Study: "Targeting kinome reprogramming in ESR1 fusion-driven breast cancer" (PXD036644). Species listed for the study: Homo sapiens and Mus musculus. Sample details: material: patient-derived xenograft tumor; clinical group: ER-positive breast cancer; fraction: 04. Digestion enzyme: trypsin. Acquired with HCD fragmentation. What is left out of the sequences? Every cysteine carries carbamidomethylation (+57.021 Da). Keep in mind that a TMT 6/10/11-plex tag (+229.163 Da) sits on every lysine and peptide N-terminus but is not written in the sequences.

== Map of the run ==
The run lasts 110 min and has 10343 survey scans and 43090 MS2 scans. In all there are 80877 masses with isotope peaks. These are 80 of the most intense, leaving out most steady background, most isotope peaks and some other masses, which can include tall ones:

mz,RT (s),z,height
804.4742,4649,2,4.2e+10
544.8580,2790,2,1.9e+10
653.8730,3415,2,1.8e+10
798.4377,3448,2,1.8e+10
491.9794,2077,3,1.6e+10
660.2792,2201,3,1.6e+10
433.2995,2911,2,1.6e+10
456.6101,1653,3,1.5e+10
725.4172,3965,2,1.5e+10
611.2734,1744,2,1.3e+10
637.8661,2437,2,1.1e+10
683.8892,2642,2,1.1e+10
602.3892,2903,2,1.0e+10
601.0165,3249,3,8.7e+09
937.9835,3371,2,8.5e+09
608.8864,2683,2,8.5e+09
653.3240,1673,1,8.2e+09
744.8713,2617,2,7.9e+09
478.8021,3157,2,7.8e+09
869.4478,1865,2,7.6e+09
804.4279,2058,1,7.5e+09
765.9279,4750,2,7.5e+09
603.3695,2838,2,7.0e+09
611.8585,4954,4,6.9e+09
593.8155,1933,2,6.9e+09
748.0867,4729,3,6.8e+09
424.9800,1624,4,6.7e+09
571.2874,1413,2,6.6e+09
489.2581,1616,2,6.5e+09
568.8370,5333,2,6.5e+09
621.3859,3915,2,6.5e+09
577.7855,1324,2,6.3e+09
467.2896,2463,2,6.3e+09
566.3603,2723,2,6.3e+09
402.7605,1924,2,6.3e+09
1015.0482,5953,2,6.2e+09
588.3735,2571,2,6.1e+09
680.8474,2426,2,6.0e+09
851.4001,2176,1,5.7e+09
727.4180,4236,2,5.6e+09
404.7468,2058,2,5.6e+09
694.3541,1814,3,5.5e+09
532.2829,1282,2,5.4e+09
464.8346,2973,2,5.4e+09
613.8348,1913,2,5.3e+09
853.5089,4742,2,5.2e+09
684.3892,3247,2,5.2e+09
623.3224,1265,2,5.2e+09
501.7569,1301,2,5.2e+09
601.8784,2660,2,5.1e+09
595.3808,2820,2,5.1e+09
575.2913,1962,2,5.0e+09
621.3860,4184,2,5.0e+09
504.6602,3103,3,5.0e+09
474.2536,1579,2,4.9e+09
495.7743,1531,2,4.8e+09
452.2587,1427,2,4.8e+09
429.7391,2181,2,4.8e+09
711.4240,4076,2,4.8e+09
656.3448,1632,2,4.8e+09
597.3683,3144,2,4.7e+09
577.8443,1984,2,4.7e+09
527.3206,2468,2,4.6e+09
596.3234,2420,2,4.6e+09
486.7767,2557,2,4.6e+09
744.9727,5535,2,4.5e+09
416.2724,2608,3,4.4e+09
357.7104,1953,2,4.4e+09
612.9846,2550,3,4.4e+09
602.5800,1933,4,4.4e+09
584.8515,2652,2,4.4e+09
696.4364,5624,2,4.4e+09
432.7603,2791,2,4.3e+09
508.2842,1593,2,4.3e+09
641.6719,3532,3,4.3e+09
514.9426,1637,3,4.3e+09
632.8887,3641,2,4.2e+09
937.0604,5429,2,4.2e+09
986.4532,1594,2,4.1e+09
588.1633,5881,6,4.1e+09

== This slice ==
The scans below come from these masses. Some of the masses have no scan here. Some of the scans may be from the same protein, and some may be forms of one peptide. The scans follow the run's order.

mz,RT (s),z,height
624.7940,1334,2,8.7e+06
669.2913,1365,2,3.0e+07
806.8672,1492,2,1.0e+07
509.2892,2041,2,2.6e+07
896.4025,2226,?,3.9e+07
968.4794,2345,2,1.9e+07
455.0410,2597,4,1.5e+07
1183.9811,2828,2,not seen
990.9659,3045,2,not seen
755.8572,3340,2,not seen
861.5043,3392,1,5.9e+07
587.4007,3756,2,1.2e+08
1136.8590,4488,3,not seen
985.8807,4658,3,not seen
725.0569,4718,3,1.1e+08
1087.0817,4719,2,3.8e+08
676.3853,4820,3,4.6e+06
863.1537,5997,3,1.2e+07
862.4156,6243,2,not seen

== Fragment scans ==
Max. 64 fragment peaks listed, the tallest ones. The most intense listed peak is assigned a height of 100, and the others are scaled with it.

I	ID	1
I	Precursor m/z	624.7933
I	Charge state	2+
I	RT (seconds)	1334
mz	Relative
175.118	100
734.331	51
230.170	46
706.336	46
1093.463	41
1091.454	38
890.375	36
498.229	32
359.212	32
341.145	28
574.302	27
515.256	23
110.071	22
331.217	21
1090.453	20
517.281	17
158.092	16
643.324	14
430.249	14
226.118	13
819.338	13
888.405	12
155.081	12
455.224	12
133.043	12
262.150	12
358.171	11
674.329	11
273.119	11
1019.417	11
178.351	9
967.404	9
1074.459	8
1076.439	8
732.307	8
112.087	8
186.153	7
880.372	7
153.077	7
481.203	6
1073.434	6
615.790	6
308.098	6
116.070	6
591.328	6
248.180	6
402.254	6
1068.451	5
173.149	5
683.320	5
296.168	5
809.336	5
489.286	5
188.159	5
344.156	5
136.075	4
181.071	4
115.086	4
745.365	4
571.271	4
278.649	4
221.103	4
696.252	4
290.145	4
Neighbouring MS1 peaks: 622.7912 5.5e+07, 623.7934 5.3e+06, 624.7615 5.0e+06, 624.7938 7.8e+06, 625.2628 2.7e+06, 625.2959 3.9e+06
Leading candidate: EASGCPGADR
Conf.: firm, 99%
Fragment matches: 112.087 = immonium R-NH3 | 133.043 = immonium C(cam) | 155.081 = int PG | 158.092 = y1-NH3+ | 175.118 = y1+ | 226.118 = int PGA | 230.170 = intact tag | 273.119 = y2-NH3+ | 290.145 = y2+ | 331.217 = a1+ | 341.145 = int PGAD | 344.156 = y3-NH3+ | 359.212 = b1+ | 402.254 = a2+ | 430.249 = b2+ | 489.286 = a3+ | 498.229 = y5-NH3+ | 515.256 = y5+ | 517.281 = b3+ | 574.302 = b4+ | 615.790 = precursor-H2O++ | 706.336 = a5+ | 732.307 = y7+ | 734.331 = b5+ | 819.338 = y8+ | 888.405 = b7+ | 890.375 = y9+ | 1074.459 = b9+

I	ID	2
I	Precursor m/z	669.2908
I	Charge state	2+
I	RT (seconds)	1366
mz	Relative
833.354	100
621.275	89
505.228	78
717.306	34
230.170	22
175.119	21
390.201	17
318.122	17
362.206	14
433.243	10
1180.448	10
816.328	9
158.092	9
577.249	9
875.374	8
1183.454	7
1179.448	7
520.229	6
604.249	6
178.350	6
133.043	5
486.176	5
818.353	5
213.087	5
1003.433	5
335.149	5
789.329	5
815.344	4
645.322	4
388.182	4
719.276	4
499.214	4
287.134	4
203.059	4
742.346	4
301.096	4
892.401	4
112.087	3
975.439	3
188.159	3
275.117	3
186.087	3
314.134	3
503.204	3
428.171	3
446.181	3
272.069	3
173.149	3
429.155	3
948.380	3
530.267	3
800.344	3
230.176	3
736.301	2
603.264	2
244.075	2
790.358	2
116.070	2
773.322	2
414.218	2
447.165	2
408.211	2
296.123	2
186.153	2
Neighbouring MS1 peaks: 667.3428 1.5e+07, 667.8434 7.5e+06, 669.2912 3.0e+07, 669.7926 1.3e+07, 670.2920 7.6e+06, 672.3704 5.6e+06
Leading candidate: CDPDTGQCR
Conf.: firm, 99%
Fragment matches: 112.087 = immonium R-NH3 | 133.043 = immonium C(cam) | 158.092 = y1-NH3+ | 175.119 = y1+ | 186.087 = int GQ | 213.087 = int DP | 230.170 = intact tag | 287.134 = int TGQ | 296.123 = int PDT-H2O | 314.134 = int PDT | 318.122 = y2-NH3+ | 335.149 = y2+ | 362.206 = a1+ | 390.201 = b1+ | 446.181 = y3-NH3+ | 447.165 = int TGQC | 499.214 = int PDTGQ | 503.204 = y4-NH3+ | 505.228 = b2+ | 520.229 = y4+ | 603.264 = y5-H2O+ | 604.249 = y5-NH3+ | 621.275 = y5+ | 717.306 = b4+ | 719.276 = y6-NH3+ | 736.301 = y6+ | 790.358 = a5+ | 800.344 = b5-H2O+ | 815.344 = y7-H2O+ | 816.328 = y7-NH3+ | 818.353 = b5+ | 833.354 = y7+ | 875.374 = b6+ | 948.380 = y8+ | 975.439 = a7+ | 1003.433 = b7+

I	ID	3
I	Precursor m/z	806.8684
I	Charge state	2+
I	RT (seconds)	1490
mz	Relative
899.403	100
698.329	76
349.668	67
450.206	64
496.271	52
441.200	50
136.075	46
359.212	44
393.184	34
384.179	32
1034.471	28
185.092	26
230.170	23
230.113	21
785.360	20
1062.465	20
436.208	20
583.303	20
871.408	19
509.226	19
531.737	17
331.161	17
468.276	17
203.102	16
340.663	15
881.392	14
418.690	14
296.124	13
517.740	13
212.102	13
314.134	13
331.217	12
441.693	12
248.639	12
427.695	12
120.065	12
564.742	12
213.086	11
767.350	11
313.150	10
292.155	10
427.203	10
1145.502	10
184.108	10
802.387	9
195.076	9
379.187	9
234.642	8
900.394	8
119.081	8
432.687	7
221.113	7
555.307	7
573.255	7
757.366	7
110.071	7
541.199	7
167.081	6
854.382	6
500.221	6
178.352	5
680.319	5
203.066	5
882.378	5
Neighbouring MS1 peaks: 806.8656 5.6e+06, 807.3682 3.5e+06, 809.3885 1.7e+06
Leading candidate: EHSDSNYTTQTT
Conf.: firm, 99%
Fragment matches: 110.071 = immonium H | 120.065 = y1+ | 136.075 = immonium Y | 203.066 = int SD | 203.102 = y2-H2O+ | 212.102 = int TQ-H2O | 221.113 = y2+ | 230.113 = int TQ | 230.170 = intact tag | 331.161 = y3-H2O+ | 331.217 = a1+ | 359.212 = b1+ | 441.200 = b6-H2O++ | 441.693 = b6-NH3++ | 450.206 = b6++ | 468.276 = a2+ | 496.271 = b2+ | 531.737 = b7++ | 555.307 = a3+ | 573.255 = b8-H2O++ | 583.303 = b3+ | 680.319 = b4-H2O+ | 698.329 = b4+ | 757.366 = a5+ | 767.350 = b5-H2O+ | 785.360 = b5+ | 871.408 = a6+ | 881.392 = b6-H2O+ | 882.378 = b6-NH3+ | 899.403 = b6+ | 1034.471 = a7+ | 1062.465 = b7+ | 1145.502 = b8-H2O+

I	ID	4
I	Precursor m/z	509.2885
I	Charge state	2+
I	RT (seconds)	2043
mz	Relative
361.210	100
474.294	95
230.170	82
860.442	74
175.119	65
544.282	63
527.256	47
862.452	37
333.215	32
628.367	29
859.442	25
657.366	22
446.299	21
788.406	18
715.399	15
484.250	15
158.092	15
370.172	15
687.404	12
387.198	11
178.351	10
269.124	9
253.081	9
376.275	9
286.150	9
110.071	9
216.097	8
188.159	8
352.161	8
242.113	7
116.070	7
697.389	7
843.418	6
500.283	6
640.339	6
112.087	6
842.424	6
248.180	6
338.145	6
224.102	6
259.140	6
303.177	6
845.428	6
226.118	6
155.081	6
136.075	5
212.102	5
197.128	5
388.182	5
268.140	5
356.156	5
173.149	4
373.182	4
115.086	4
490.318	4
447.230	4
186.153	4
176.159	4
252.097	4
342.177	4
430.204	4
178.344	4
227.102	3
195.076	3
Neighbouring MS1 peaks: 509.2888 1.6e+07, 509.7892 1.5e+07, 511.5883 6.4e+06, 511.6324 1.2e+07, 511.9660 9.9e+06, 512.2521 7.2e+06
Leading candidate: MIPGSQR
Conf.: firm, 99%
Fragment matches: 112.087 = immonium R-NH3 | 155.081 = int PG | 158.092 = y1-NH3+ | 175.119 = y1+ | 216.097 = int SQ | 224.102 = int PGS-H2O | 230.170 = intact tag | 242.113 = int PGS | 286.150 = y2-NH3+ | 303.177 = y2+ | 333.215 = a1+ | 361.210 = b1+ | 370.172 = int PGSQ | 373.182 = y3-NH3+ | 430.204 = y4-NH3+ | 446.299 = a2+ | 447.230 = y4+ | 474.294 = b2+ | 500.283 = precursor-H2O++ | 527.256 = y5-NH3+ | 544.282 = y5+ | 628.367 = b4+ | 640.339 = y6-NH3+ | 657.366 = y6+ | 687.404 = a5+ | 697.389 = b5-H2O+ | 715.399 = b5+

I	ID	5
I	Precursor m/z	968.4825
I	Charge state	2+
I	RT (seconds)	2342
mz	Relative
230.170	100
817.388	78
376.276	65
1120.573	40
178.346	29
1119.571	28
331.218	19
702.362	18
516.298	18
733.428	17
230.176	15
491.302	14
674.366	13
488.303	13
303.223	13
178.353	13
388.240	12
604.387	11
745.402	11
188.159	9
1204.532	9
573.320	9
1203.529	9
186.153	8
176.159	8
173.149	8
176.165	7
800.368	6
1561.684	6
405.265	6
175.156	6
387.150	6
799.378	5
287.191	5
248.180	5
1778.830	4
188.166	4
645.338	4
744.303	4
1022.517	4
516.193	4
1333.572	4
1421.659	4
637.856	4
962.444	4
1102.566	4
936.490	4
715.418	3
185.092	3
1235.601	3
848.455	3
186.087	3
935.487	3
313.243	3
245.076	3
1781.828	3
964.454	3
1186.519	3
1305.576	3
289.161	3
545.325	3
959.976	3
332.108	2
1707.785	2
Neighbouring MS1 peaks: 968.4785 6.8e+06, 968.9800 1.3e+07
Leading candidate: TGQGEDPSSDELDK
Conf.: firm, 99%
Fragment matches: 185.092 = int PS | 186.087 = int GQ | 230.170 = intact tag | 245.076 = int ED | 303.223 = a1+ | 331.218 = b1+ | 332.108 = int SDE | 376.276 = y1+ | 387.150 = int DPSS | 388.240 = b2+ | 488.303 = a3+ | 491.302 = y2+ | 516.193 = int PSSDE | 516.298 = b3+ | 545.325 = a4+ | 573.320 = b4+ | 604.387 = y3+ | 674.366 = a5+ | 702.362 = b5+ | 715.418 = y4-H2O+ | 733.428 = y4+ | 799.378 = b6-H2O+ | 800.368 = b6-NH3+ | 817.388 = b6+ | 848.455 = y5+ | 935.487 = y6+ | 936.490 = y6+ 13C | 1022.517 = y7+ | 1119.571 = y8+ | 1203.529 = b10+ | 1204.532 = b10+ 13C

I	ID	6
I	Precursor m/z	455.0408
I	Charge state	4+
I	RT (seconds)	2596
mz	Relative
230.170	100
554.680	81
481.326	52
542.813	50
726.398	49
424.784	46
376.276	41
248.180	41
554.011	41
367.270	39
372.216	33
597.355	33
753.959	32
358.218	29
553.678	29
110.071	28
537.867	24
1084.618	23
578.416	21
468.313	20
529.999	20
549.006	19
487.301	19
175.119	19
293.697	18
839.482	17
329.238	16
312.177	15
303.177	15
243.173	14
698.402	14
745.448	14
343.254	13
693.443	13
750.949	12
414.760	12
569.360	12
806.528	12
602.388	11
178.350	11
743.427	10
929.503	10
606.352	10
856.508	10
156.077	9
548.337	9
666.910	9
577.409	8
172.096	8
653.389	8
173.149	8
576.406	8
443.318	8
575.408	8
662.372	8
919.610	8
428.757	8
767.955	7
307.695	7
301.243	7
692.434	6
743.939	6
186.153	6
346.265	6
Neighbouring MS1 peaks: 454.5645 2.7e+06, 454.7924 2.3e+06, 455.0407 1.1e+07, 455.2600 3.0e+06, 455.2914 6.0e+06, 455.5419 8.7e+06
Leading candidate: VREELIDKK
Conf.: firm, 99%
Fragment matches: 230.170 = intact tag | 243.173 = b2++ | 301.243 = a1+ | 307.695 = b3++ | 329.238 = b1+ | 367.270 = y2++ | 372.216 = b4++ | 376.276 = y1+ | 424.784 = y3++ | 428.757 = b5++ | 468.313 = b2-NH3+ | 481.326 = y4++ | 537.867 = y5++ | 542.813 = b7++ | 597.355 = b3-NH3+ | 602.388 = y6++ | 666.910 = y7++ | 726.398 = b4-NH3+ | 743.427 = b4+ | 839.482 = b5-NH3+ | 856.508 = b5+ | 1084.618 = b7+

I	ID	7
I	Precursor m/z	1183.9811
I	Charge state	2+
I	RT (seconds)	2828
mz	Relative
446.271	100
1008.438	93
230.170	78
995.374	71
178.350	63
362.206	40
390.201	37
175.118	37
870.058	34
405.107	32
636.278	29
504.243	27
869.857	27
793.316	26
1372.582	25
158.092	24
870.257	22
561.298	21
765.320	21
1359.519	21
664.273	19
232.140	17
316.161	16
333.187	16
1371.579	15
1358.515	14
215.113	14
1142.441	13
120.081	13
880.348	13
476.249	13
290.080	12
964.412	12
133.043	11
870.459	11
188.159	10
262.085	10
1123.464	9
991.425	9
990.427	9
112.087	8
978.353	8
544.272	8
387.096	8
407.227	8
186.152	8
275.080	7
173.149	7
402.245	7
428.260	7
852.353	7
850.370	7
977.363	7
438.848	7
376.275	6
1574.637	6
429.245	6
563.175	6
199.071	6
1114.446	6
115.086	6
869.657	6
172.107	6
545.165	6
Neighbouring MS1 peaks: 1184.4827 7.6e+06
Leading candidate: CNCESDFTDGTCEDLTGR isolated at M+1
Conf.: firm, 99%
Fragment matches: 112.087 = immonium R-NH3 | 120.081 = immonium F | 133.043 = immonium C(cam) | 158.092 = y1-NH3+ | 175.118 = y1+ | 215.113 = y2-NH3+ | 230.170 = intact tag | 232.140 = y2+ | 262.085 = int TC | 275.080 = int NC | 290.080 = int CE | 316.161 = y3-NH3+ | 333.187 = y3+ | 362.206 = a1+ | 387.096 = int CED-H2O | 390.201 = b1+ | 405.107 = int CED | 428.260 = y4-H2O+ | 429.245 = y4-NH3+ | 446.271 = y4+ | 476.249 = a2+ | 504.243 = b2+ | 544.272 = y5-NH3+ | 561.298 = y5+ | 636.278 = a3+ | 664.273 = b3+ | 765.320 = a4+ | 793.316 = b4+ | 850.370 = y7+ | 852.353 = a5+ | 880.348 = b5+ | 977.363 = b6-H2O+ | 978.353 = b6-NH3+ | 990.427 = y9-H2O+ | 991.425 = y9-H2O+ 13C | 995.374 = b6+ | 1008.438 = y9+ | 1114.446 = a7+ | 1123.464 = y10+ | 1142.441 = b7+ | 1358.515 = b9+ | 1359.519 = b9+ 13C | 1371.579 = y12+ | 1372.582 = y12+ 13C

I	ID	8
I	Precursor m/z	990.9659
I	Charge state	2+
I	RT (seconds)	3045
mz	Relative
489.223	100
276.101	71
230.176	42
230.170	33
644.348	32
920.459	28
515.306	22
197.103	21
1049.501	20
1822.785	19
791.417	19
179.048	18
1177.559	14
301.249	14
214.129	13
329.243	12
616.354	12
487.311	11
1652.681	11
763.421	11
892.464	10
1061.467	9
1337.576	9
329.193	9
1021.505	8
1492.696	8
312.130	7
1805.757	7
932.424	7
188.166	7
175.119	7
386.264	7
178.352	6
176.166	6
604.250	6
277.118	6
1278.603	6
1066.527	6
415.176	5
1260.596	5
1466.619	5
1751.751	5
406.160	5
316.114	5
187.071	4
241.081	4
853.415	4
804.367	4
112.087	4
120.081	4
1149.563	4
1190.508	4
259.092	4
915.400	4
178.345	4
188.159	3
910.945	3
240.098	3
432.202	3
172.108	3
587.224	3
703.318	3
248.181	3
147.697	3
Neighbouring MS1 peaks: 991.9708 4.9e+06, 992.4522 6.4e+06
Leading candidate: VGEEFEEQTVDGRPC
Conf.: good, 90%
Fragment matches: 112.087 = immonium R-NH3 | 120.081 = immonium F | 179.048 = y1+ | 187.071 = int GE | 214.129 = int GR | 230.170 = intact tag | 241.081 = int EE-H2O | 259.092 = int EE | 276.101 = y2+ | 277.118 = int EF | 316.114 = int GEE | 386.264 = b2+ | 406.160 = int EEF | 415.176 = y3-NH3+ | 432.202 = y3+ | 487.311 = a3+ | 489.223 = y4+ | 515.306 = b3+ | 587.224 = y5-NH3+ | 604.250 = y5+ | 616.354 = a4+ | 644.348 = b4+ | 703.318 = y6+ | 763.421 = a5+ | 791.417 = b5+ | 804.367 = y7+ | 853.415 = b13++ | 892.464 = a6+ | 915.400 = y8-NH3+ | 920.459 = b6+ | 932.424 = y8+ | 1021.505 = a7+ | 1049.501 = b7+ | 1061.467 = y9+ | 1149.563 = a8+ | 1177.559 = b8+ | 1190.508 = y10+ | 1260.596 = b9-H2O+ | 1278.603 = b9+ | 1337.576 = y11+ | 1466.619 = y12+ | 1492.696 = b11+ | 1652.681 = y14+

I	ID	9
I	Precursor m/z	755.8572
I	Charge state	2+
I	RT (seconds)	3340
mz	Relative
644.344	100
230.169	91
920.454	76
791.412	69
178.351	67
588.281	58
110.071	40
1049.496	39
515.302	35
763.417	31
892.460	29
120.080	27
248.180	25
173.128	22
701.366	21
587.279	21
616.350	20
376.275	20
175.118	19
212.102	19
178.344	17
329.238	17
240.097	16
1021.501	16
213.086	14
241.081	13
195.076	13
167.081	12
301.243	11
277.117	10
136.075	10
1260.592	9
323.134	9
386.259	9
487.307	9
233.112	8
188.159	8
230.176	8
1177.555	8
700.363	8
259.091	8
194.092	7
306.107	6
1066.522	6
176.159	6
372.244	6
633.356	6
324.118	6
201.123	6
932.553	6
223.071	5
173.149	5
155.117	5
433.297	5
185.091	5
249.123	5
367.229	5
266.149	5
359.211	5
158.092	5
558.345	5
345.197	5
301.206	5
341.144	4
Compared with scan 8, the neutral mass is about 470.22 Da lighter. Recurring here: that scan's b2+, b3+, b4+, b5+, b6+, b7+ and b8+.
Leading candidate: VGEEFEEQTVD
Conf.: firm, 99%
Fragment matches: 120.080 = immonium F | 230.169 = intact tag | 233.112 = y2+ | 301.243 = a1+ | 329.238 = b1+ | 386.259 = b2+ | 487.307 = a3+ | 515.302 = b3+ | 616.350 = a4+ | 644.344 = b4+ | 763.417 = a5+ | 791.412 = b5+ | 892.460 = a6+ | 920.454 = b6+ | 1021.501 = a7+ | 1049.496 = b7+ | 1177.555 = b8+ | 1260.592 = b9-H2O+

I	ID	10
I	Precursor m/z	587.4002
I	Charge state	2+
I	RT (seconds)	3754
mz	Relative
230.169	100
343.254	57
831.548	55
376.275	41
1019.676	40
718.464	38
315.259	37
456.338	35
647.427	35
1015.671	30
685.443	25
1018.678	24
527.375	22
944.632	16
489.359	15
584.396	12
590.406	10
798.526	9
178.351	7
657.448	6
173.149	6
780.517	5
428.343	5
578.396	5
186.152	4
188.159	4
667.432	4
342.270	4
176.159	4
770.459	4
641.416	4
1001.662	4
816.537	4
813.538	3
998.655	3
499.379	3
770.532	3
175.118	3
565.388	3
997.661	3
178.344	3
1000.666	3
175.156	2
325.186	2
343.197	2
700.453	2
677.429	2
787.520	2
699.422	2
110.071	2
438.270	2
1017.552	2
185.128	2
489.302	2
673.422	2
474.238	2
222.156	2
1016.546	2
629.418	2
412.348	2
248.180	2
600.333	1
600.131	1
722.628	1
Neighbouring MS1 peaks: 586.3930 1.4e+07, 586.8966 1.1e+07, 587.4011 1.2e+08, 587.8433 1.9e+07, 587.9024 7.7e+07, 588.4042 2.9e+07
Leading candidate: ILAGTIK
Conf.: firm, 99%
Fragment matches: 185.128 = int LA | 230.169 = intact tag | 315.259 = a1+ | 343.197 = int LAGT | 343.254 = b1+ | 376.275 = y1+ | 428.343 = a2+ | 456.338 = b2+ | 489.359 = y2+ | 499.379 = a3+ | 527.375 = b3+ | 578.396 = precursor-H2O++ | 584.396 = b4+ | 590.406 = y3+ | 629.418 = y4-H2O+ | 647.427 = y4+ | 657.448 = a5+ | 667.432 = b5-H2O+ | 685.443 = b5+ | 700.453 = y5-H2O+ | 718.464 = y5+ | 770.532 = a6+ | 780.517 = b6-H2O+ | 798.526 = b6+ | 813.538 = y6-H2O+ | 831.548 = y6+

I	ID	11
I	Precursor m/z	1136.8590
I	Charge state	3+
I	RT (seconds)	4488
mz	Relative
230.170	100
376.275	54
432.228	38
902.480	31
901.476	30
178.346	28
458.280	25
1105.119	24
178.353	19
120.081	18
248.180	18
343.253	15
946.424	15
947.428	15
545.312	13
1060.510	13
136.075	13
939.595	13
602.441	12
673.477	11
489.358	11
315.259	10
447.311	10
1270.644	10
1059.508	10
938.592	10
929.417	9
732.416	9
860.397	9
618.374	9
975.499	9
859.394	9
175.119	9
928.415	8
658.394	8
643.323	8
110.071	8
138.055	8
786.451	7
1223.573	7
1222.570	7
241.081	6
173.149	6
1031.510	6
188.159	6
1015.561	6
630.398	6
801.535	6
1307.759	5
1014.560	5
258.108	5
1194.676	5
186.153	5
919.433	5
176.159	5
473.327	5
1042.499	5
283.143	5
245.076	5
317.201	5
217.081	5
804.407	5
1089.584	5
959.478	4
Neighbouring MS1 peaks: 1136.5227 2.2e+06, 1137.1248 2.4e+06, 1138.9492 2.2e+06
Leading candidate: SDPNSESLYFEDEDGFQELNENGNAK isolated at M+2
Conf.: good, 90%
Fragment matches: 120.081 = immonium F | 136.075 = immonium Y | 230.170 = intact tag | 317.201 = b1+ | 376.275 = y1+ | 432.228 = b2+ | 447.311 = y2+ | 618.374 = y4+ | 643.323 = b4+ | 732.416 = y5+ | 859.394 = b6+ | 860.397 = b6+ 13C | 928.415 = b7-H2O+ | 929.417 = b7-H2O+ 13C | 946.424 = b7+ | 947.428 = b7+ 13C | 975.499 = y7+ | 1031.510 = a8+ | 1059.508 = b8+ | 1060.510 = b8+ 13C | 1222.570 = b9+ | 1223.573 = b9+ 13C

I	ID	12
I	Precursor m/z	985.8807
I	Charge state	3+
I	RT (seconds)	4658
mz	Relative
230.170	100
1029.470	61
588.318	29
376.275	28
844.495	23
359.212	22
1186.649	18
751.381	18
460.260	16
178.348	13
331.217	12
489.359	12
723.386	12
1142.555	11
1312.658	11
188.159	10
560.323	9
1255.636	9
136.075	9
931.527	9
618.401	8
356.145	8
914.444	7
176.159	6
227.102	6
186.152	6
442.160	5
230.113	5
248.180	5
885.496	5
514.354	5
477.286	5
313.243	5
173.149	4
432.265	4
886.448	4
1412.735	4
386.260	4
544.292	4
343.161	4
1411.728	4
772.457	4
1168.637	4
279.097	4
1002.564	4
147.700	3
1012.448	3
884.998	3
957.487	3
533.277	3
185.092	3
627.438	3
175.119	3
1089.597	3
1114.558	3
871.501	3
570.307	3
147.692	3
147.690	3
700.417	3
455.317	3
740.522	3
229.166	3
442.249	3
Leading candidate: ETQYYDILGVKPSASPEEIK isolated at M+1
Conf.: firm, 99%
Fragment matches: 136.075 = immonium Y | 185.092 = int PS | 227.102 = int PE | 230.113 = int TQ | 230.170 = intact tag | 279.097 = int YD | 331.217 = a1+ | 343.161 = int PSAS | 356.145 = int PEE | 359.212 = b1+ | 376.275 = y1+ | 432.265 = a2+ | 442.160 = int YYD | 442.249 = b2-H2O+ | 455.317 = int KP | 460.260 = b2+ | 489.359 = y2+ | 514.354 = int GVK | 560.323 = a3+ | 570.307 = b3-H2O+ | 588.318 = b3+ | 618.401 = y3+ | 627.438 = int LGVK | 723.386 = a4+ | 751.381 = b4+ | 772.457 = y10++ | 844.495 = y5+ | 884.998 = b11++ | 885.496 = b11++ 13C | 886.448 = a5+ | 914.444 = b5+ | 931.527 = y6+ | 1002.564 = y7+ | 1012.448 = b6-NH3+ | 1029.470 = b6+ | 1089.597 = y8+ | 1114.558 = a7+ | 1142.555 = b7+ | 1168.637 = y9-H2O+ | 1186.649 = y9+ | 1255.636 = b8+ | 1312.658 = b9+ | 1411.728 = b10+ | 1412.735 = b10+ 13C

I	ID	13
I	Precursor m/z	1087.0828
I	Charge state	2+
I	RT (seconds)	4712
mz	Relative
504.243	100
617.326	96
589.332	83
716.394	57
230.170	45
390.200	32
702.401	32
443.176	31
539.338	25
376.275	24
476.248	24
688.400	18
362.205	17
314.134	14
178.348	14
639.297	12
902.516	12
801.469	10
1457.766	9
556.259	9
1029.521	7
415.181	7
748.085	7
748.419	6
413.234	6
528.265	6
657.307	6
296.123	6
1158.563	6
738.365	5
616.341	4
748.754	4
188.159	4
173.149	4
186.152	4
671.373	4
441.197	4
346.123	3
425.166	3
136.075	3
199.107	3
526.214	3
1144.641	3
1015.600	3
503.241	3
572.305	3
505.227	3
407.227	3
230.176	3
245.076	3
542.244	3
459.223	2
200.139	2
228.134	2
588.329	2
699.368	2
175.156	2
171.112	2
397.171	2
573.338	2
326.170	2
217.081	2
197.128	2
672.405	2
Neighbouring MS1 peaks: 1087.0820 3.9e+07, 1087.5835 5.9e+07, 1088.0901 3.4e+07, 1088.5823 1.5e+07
Leading candidate: CNLVPTDEITVYYK
Conf.: firm, 99%
Fragment matches: 136.075 = immonium Y | 171.112 = int PT-CO | 197.128 = int VP | 199.107 = int PT | 200.139 = int NL-CO | 217.081 = int TD | 228.134 = int NL | 230.170 = intact tag | 245.076 = int DE | 296.123 = int PTD-H2O | 314.134 = int PTD | 346.123 = int TDE | 362.205 = a1+ | 376.275 = y1+ | 390.200 = b1+ | 443.176 = int PTDE | 476.248 = a2+ | 504.243 = b2+ | 539.338 = y2+ | 556.259 = int PTDEI | 589.332 = a3+ | 617.326 = b3+ | 657.307 = int PTDEIT | 688.400 = a4+ | 699.368 = b4-NH3+ | 702.401 = y3+ | 716.394 = b4+ | 801.469 = y4+ | 902.516 = y5+ | 1015.600 = y6+ | 1029.521 = b7+ | 1144.641 = y7+ | 1158.563 = b8+ | 1457.766 = y10+

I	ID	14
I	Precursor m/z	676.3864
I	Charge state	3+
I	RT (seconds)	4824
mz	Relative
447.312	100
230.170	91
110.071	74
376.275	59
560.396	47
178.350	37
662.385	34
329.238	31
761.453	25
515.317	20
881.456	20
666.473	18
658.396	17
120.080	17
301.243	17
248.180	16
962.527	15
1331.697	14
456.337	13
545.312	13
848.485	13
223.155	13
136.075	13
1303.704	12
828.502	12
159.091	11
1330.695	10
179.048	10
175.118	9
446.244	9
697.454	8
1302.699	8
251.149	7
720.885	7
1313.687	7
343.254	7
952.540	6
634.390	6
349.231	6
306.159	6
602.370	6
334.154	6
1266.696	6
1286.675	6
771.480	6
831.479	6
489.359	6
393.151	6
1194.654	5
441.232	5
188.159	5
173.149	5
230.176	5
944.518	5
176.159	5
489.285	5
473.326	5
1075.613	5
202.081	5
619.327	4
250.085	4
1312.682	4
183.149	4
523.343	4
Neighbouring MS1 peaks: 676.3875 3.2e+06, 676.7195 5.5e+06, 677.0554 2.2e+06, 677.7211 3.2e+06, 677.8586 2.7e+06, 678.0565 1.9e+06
Leading candidate: VWFVSNID(-18.01)GTHIAK
Conf.: fair, 70%
Alternatives: VWFVSNIDGT(-18.01)HIAK [speculative, 20%]
The fragments leave the site open.
Fragment matches, assuming the first: 110.071 = immonium H | 120.080 = immonium F | 159.091 = immonium W | 202.081 = int SN | 223.155 = int HI-CO | 230.170 = intact tag | 251.149 = int HI | 301.243 = a1+ | 306.159 = int WF-CO | 329.238 = b1+ | 334.154 = int WF | 349.231 = y4++ | 376.275 = y1+ | 393.151 = int D(-18.01)GTH | 447.312 = y2+ | 515.317 = b2+ | 560.396 = y3+ | 634.390 = a3+ | 662.385 = b3+ | 697.454 = y4+ | 761.453 = b4+ | 848.485 = b5+ | 944.518 = b6-H2O+ | 952.540 = y7+ | 962.527 = b6+ | 1075.613 = b7+ | 1266.696 = y10+ | 1302.699 = a10+ | 1312.682 = b10-H2O+ | 1330.695 = b10+ | 1331.697 = b10+ 13C

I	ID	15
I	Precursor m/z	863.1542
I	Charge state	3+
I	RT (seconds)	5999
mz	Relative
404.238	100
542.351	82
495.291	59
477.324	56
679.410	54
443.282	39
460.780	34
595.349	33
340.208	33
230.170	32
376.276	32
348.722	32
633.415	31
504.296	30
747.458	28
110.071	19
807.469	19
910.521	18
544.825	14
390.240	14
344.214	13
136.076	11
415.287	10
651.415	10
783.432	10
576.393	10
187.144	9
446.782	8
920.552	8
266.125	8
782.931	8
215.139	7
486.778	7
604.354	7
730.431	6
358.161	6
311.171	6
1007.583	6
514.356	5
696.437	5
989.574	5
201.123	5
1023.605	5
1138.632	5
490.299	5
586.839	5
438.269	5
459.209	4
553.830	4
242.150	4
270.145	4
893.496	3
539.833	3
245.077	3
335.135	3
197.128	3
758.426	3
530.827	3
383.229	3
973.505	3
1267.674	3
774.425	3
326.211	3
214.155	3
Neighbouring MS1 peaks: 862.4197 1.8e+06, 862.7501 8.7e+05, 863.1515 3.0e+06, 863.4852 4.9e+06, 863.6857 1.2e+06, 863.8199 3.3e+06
Leading candidate: NVVHQLSVTLEDLYNGVTK
Conf.: firm, 99%
Fragment matches: 110.071 = immonium H | 136.076 = immonium Y | 187.144 = int TL-CO | 197.128 = int TL-H2O | 201.123 = int LS | 214.155 = int QL-CO | 215.139 = int TL | 230.170 = intact tag | 242.150 = int QL | 245.077 = int ED | 266.125 = int HQ | 335.135 = int YNG | 340.208 = b4++ | 344.214 = b1+ | 358.161 = int LED | 376.276 = y1+ | 404.238 = b5++ | 415.287 = a2+ | 443.282 = b2+ | 459.209 = int TLED | 460.780 = b6++ | 477.324 = y2+ | 495.291 = b7-H2O++ | 504.296 = b7++ | 514.356 = a3+ | 542.351 = b3+ | 544.825 = b8-H2O++ | 553.830 = b8++ | 576.393 = y3+ | 595.349 = b9-H2O++ | 604.354 = b9++ | 633.415 = y4+ | 651.415 = a4+ | 679.410 = b4+ | 730.431 = y5-NH3+ | 747.458 = y5+ | 774.425 = b12-NH3++ | 782.931 = b12++ | 783.432 = b12++ 13C | 807.469 = b5+ | 893.496 = y6-NH3+ | 910.521 = y6+ | 920.552 = b6+ | 989.574 = b7-H2O+ | 1007.583 = b7+ | 1023.605 = y7+ | 1138.632 = y8+ | 1267.674 = y9+

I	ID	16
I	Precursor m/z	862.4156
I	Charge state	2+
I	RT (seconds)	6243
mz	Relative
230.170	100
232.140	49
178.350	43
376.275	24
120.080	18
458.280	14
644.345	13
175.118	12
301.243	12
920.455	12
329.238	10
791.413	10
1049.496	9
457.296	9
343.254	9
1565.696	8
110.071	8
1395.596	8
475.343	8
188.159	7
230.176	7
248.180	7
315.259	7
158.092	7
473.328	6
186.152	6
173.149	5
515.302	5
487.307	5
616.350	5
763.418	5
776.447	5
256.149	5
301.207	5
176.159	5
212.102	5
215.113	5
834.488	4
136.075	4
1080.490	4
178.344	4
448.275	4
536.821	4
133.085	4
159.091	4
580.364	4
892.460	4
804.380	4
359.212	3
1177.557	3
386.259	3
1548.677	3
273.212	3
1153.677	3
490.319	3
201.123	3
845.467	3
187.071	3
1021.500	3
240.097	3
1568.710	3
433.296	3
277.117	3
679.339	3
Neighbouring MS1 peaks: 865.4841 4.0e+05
Relative to scan 9, the neutral mass is about 213.12 Da heavier. Shared peaks include scan 9's b1+, b2+, b3+, b4+, b5+, b6+, b7+ and b8+.
Leading candidate: VGEEFEEQTVDGR
Conf.: firm, 99%
Fragment matches: 120.080 = immonium F | 158.092 = y1-NH3+ | 175.118 = y1+ | 215.113 = y2-NH3+ | 230.170 = intact tag | 232.140 = y2+ | 301.243 = a1+ | 329.238 = b1+ | 386.259 = b2+ | 487.307 = a3+ | 515.302 = b3+ | 616.350 = a4+ | 644.345 = b4+ | 763.418 = a5+ | 791.413 = b5+ | 804.380 = y7+ | 892.460 = a6+ | 920.455 = b6+ | 1021.500 = a7+ | 1049.496 = b7+ | 1080.490 = y9+ | 1177.557 = b8+ | 1395.596 = y12+

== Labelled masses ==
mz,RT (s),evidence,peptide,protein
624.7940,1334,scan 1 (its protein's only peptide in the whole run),EASGCPGADR,ZNF430 (rests on one peptide)
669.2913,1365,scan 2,CDPDTGQCR,LAMA5
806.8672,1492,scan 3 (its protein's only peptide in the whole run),EHSDSNYTTQTT,SECISBP2L (rests on one peptide)
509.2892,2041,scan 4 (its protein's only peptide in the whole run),MIPGSQR,BCL9 (rests on one peptide)
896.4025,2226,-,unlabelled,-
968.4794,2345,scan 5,TGQGEDPSSDELDK,Ufl1
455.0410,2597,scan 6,VREELIDKK,IARS1
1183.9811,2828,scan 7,CNCESDFTDGTCEDLTGR isolated at M+1,LAMA5
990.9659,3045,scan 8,VGEEFEEQTVDGRPC,CRABP2
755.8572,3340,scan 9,VGEEFEEQTVD,CRABP2
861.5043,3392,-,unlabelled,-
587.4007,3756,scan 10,ILAGTIK,IARS1
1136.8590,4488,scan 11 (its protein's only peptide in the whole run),SDPNSESLYFEDEDGFQELNENGNAK isolated at M+2,SECISBP2L (rests on one peptide)
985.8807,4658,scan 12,ETQYYDILGVKPSASPEEIK isolated at M+1,DNAJA4
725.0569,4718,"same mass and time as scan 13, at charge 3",CNLVPTDEITVYYK,IARS1
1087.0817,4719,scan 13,CNLVPTDEITVYYK,IARS1
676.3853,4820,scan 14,VWFVSNID(-18.01)GTHIAK (site uncertain),Gpi
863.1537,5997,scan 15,NVVHQLSVTLEDLYNGVTK,DNAJA4
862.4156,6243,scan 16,VGEEFEEQTVDGR,CRABP2

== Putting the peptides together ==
- Scans 2 and 7: 2 peptides of Laminin subunit alpha-5 (LAMA5, O15230, Homo sapiens). These scans cover residues 429-446 and 553-561 of its 3695 residues.
- Scans 3 and 11: 2 peptides of Selenocysteine insertion sequence-binding protein 2-like (SECISBP2L, Q93073, Homo sapiens). These scans cover residues 380-405 and 1090-1101 of its 1101 residues.
- Scans 6, 10 and 13: 3 peptides of Isoleucine--tRNA ligase, cytoplasmic (IARS1, P41252, Homo sapiens). These scans cover residues 59-65, 809-817 and 1001-1014 of its 1262 residues.
- Scans 8, 9 and 16: 3 peptides of Cellular retinoic acid-binding protein 2 (CRABP2, P29373, Homo sapiens). These scans cover residues 68-82 of its 138 residues.
- Scans 12 and 15: 2 peptides of DnaJ homolog subfamily A member 4 (DNAJA4, Q8WW22, Homo sapiens). These scans cover residues 4-23 and 107-125 of its 397 residues.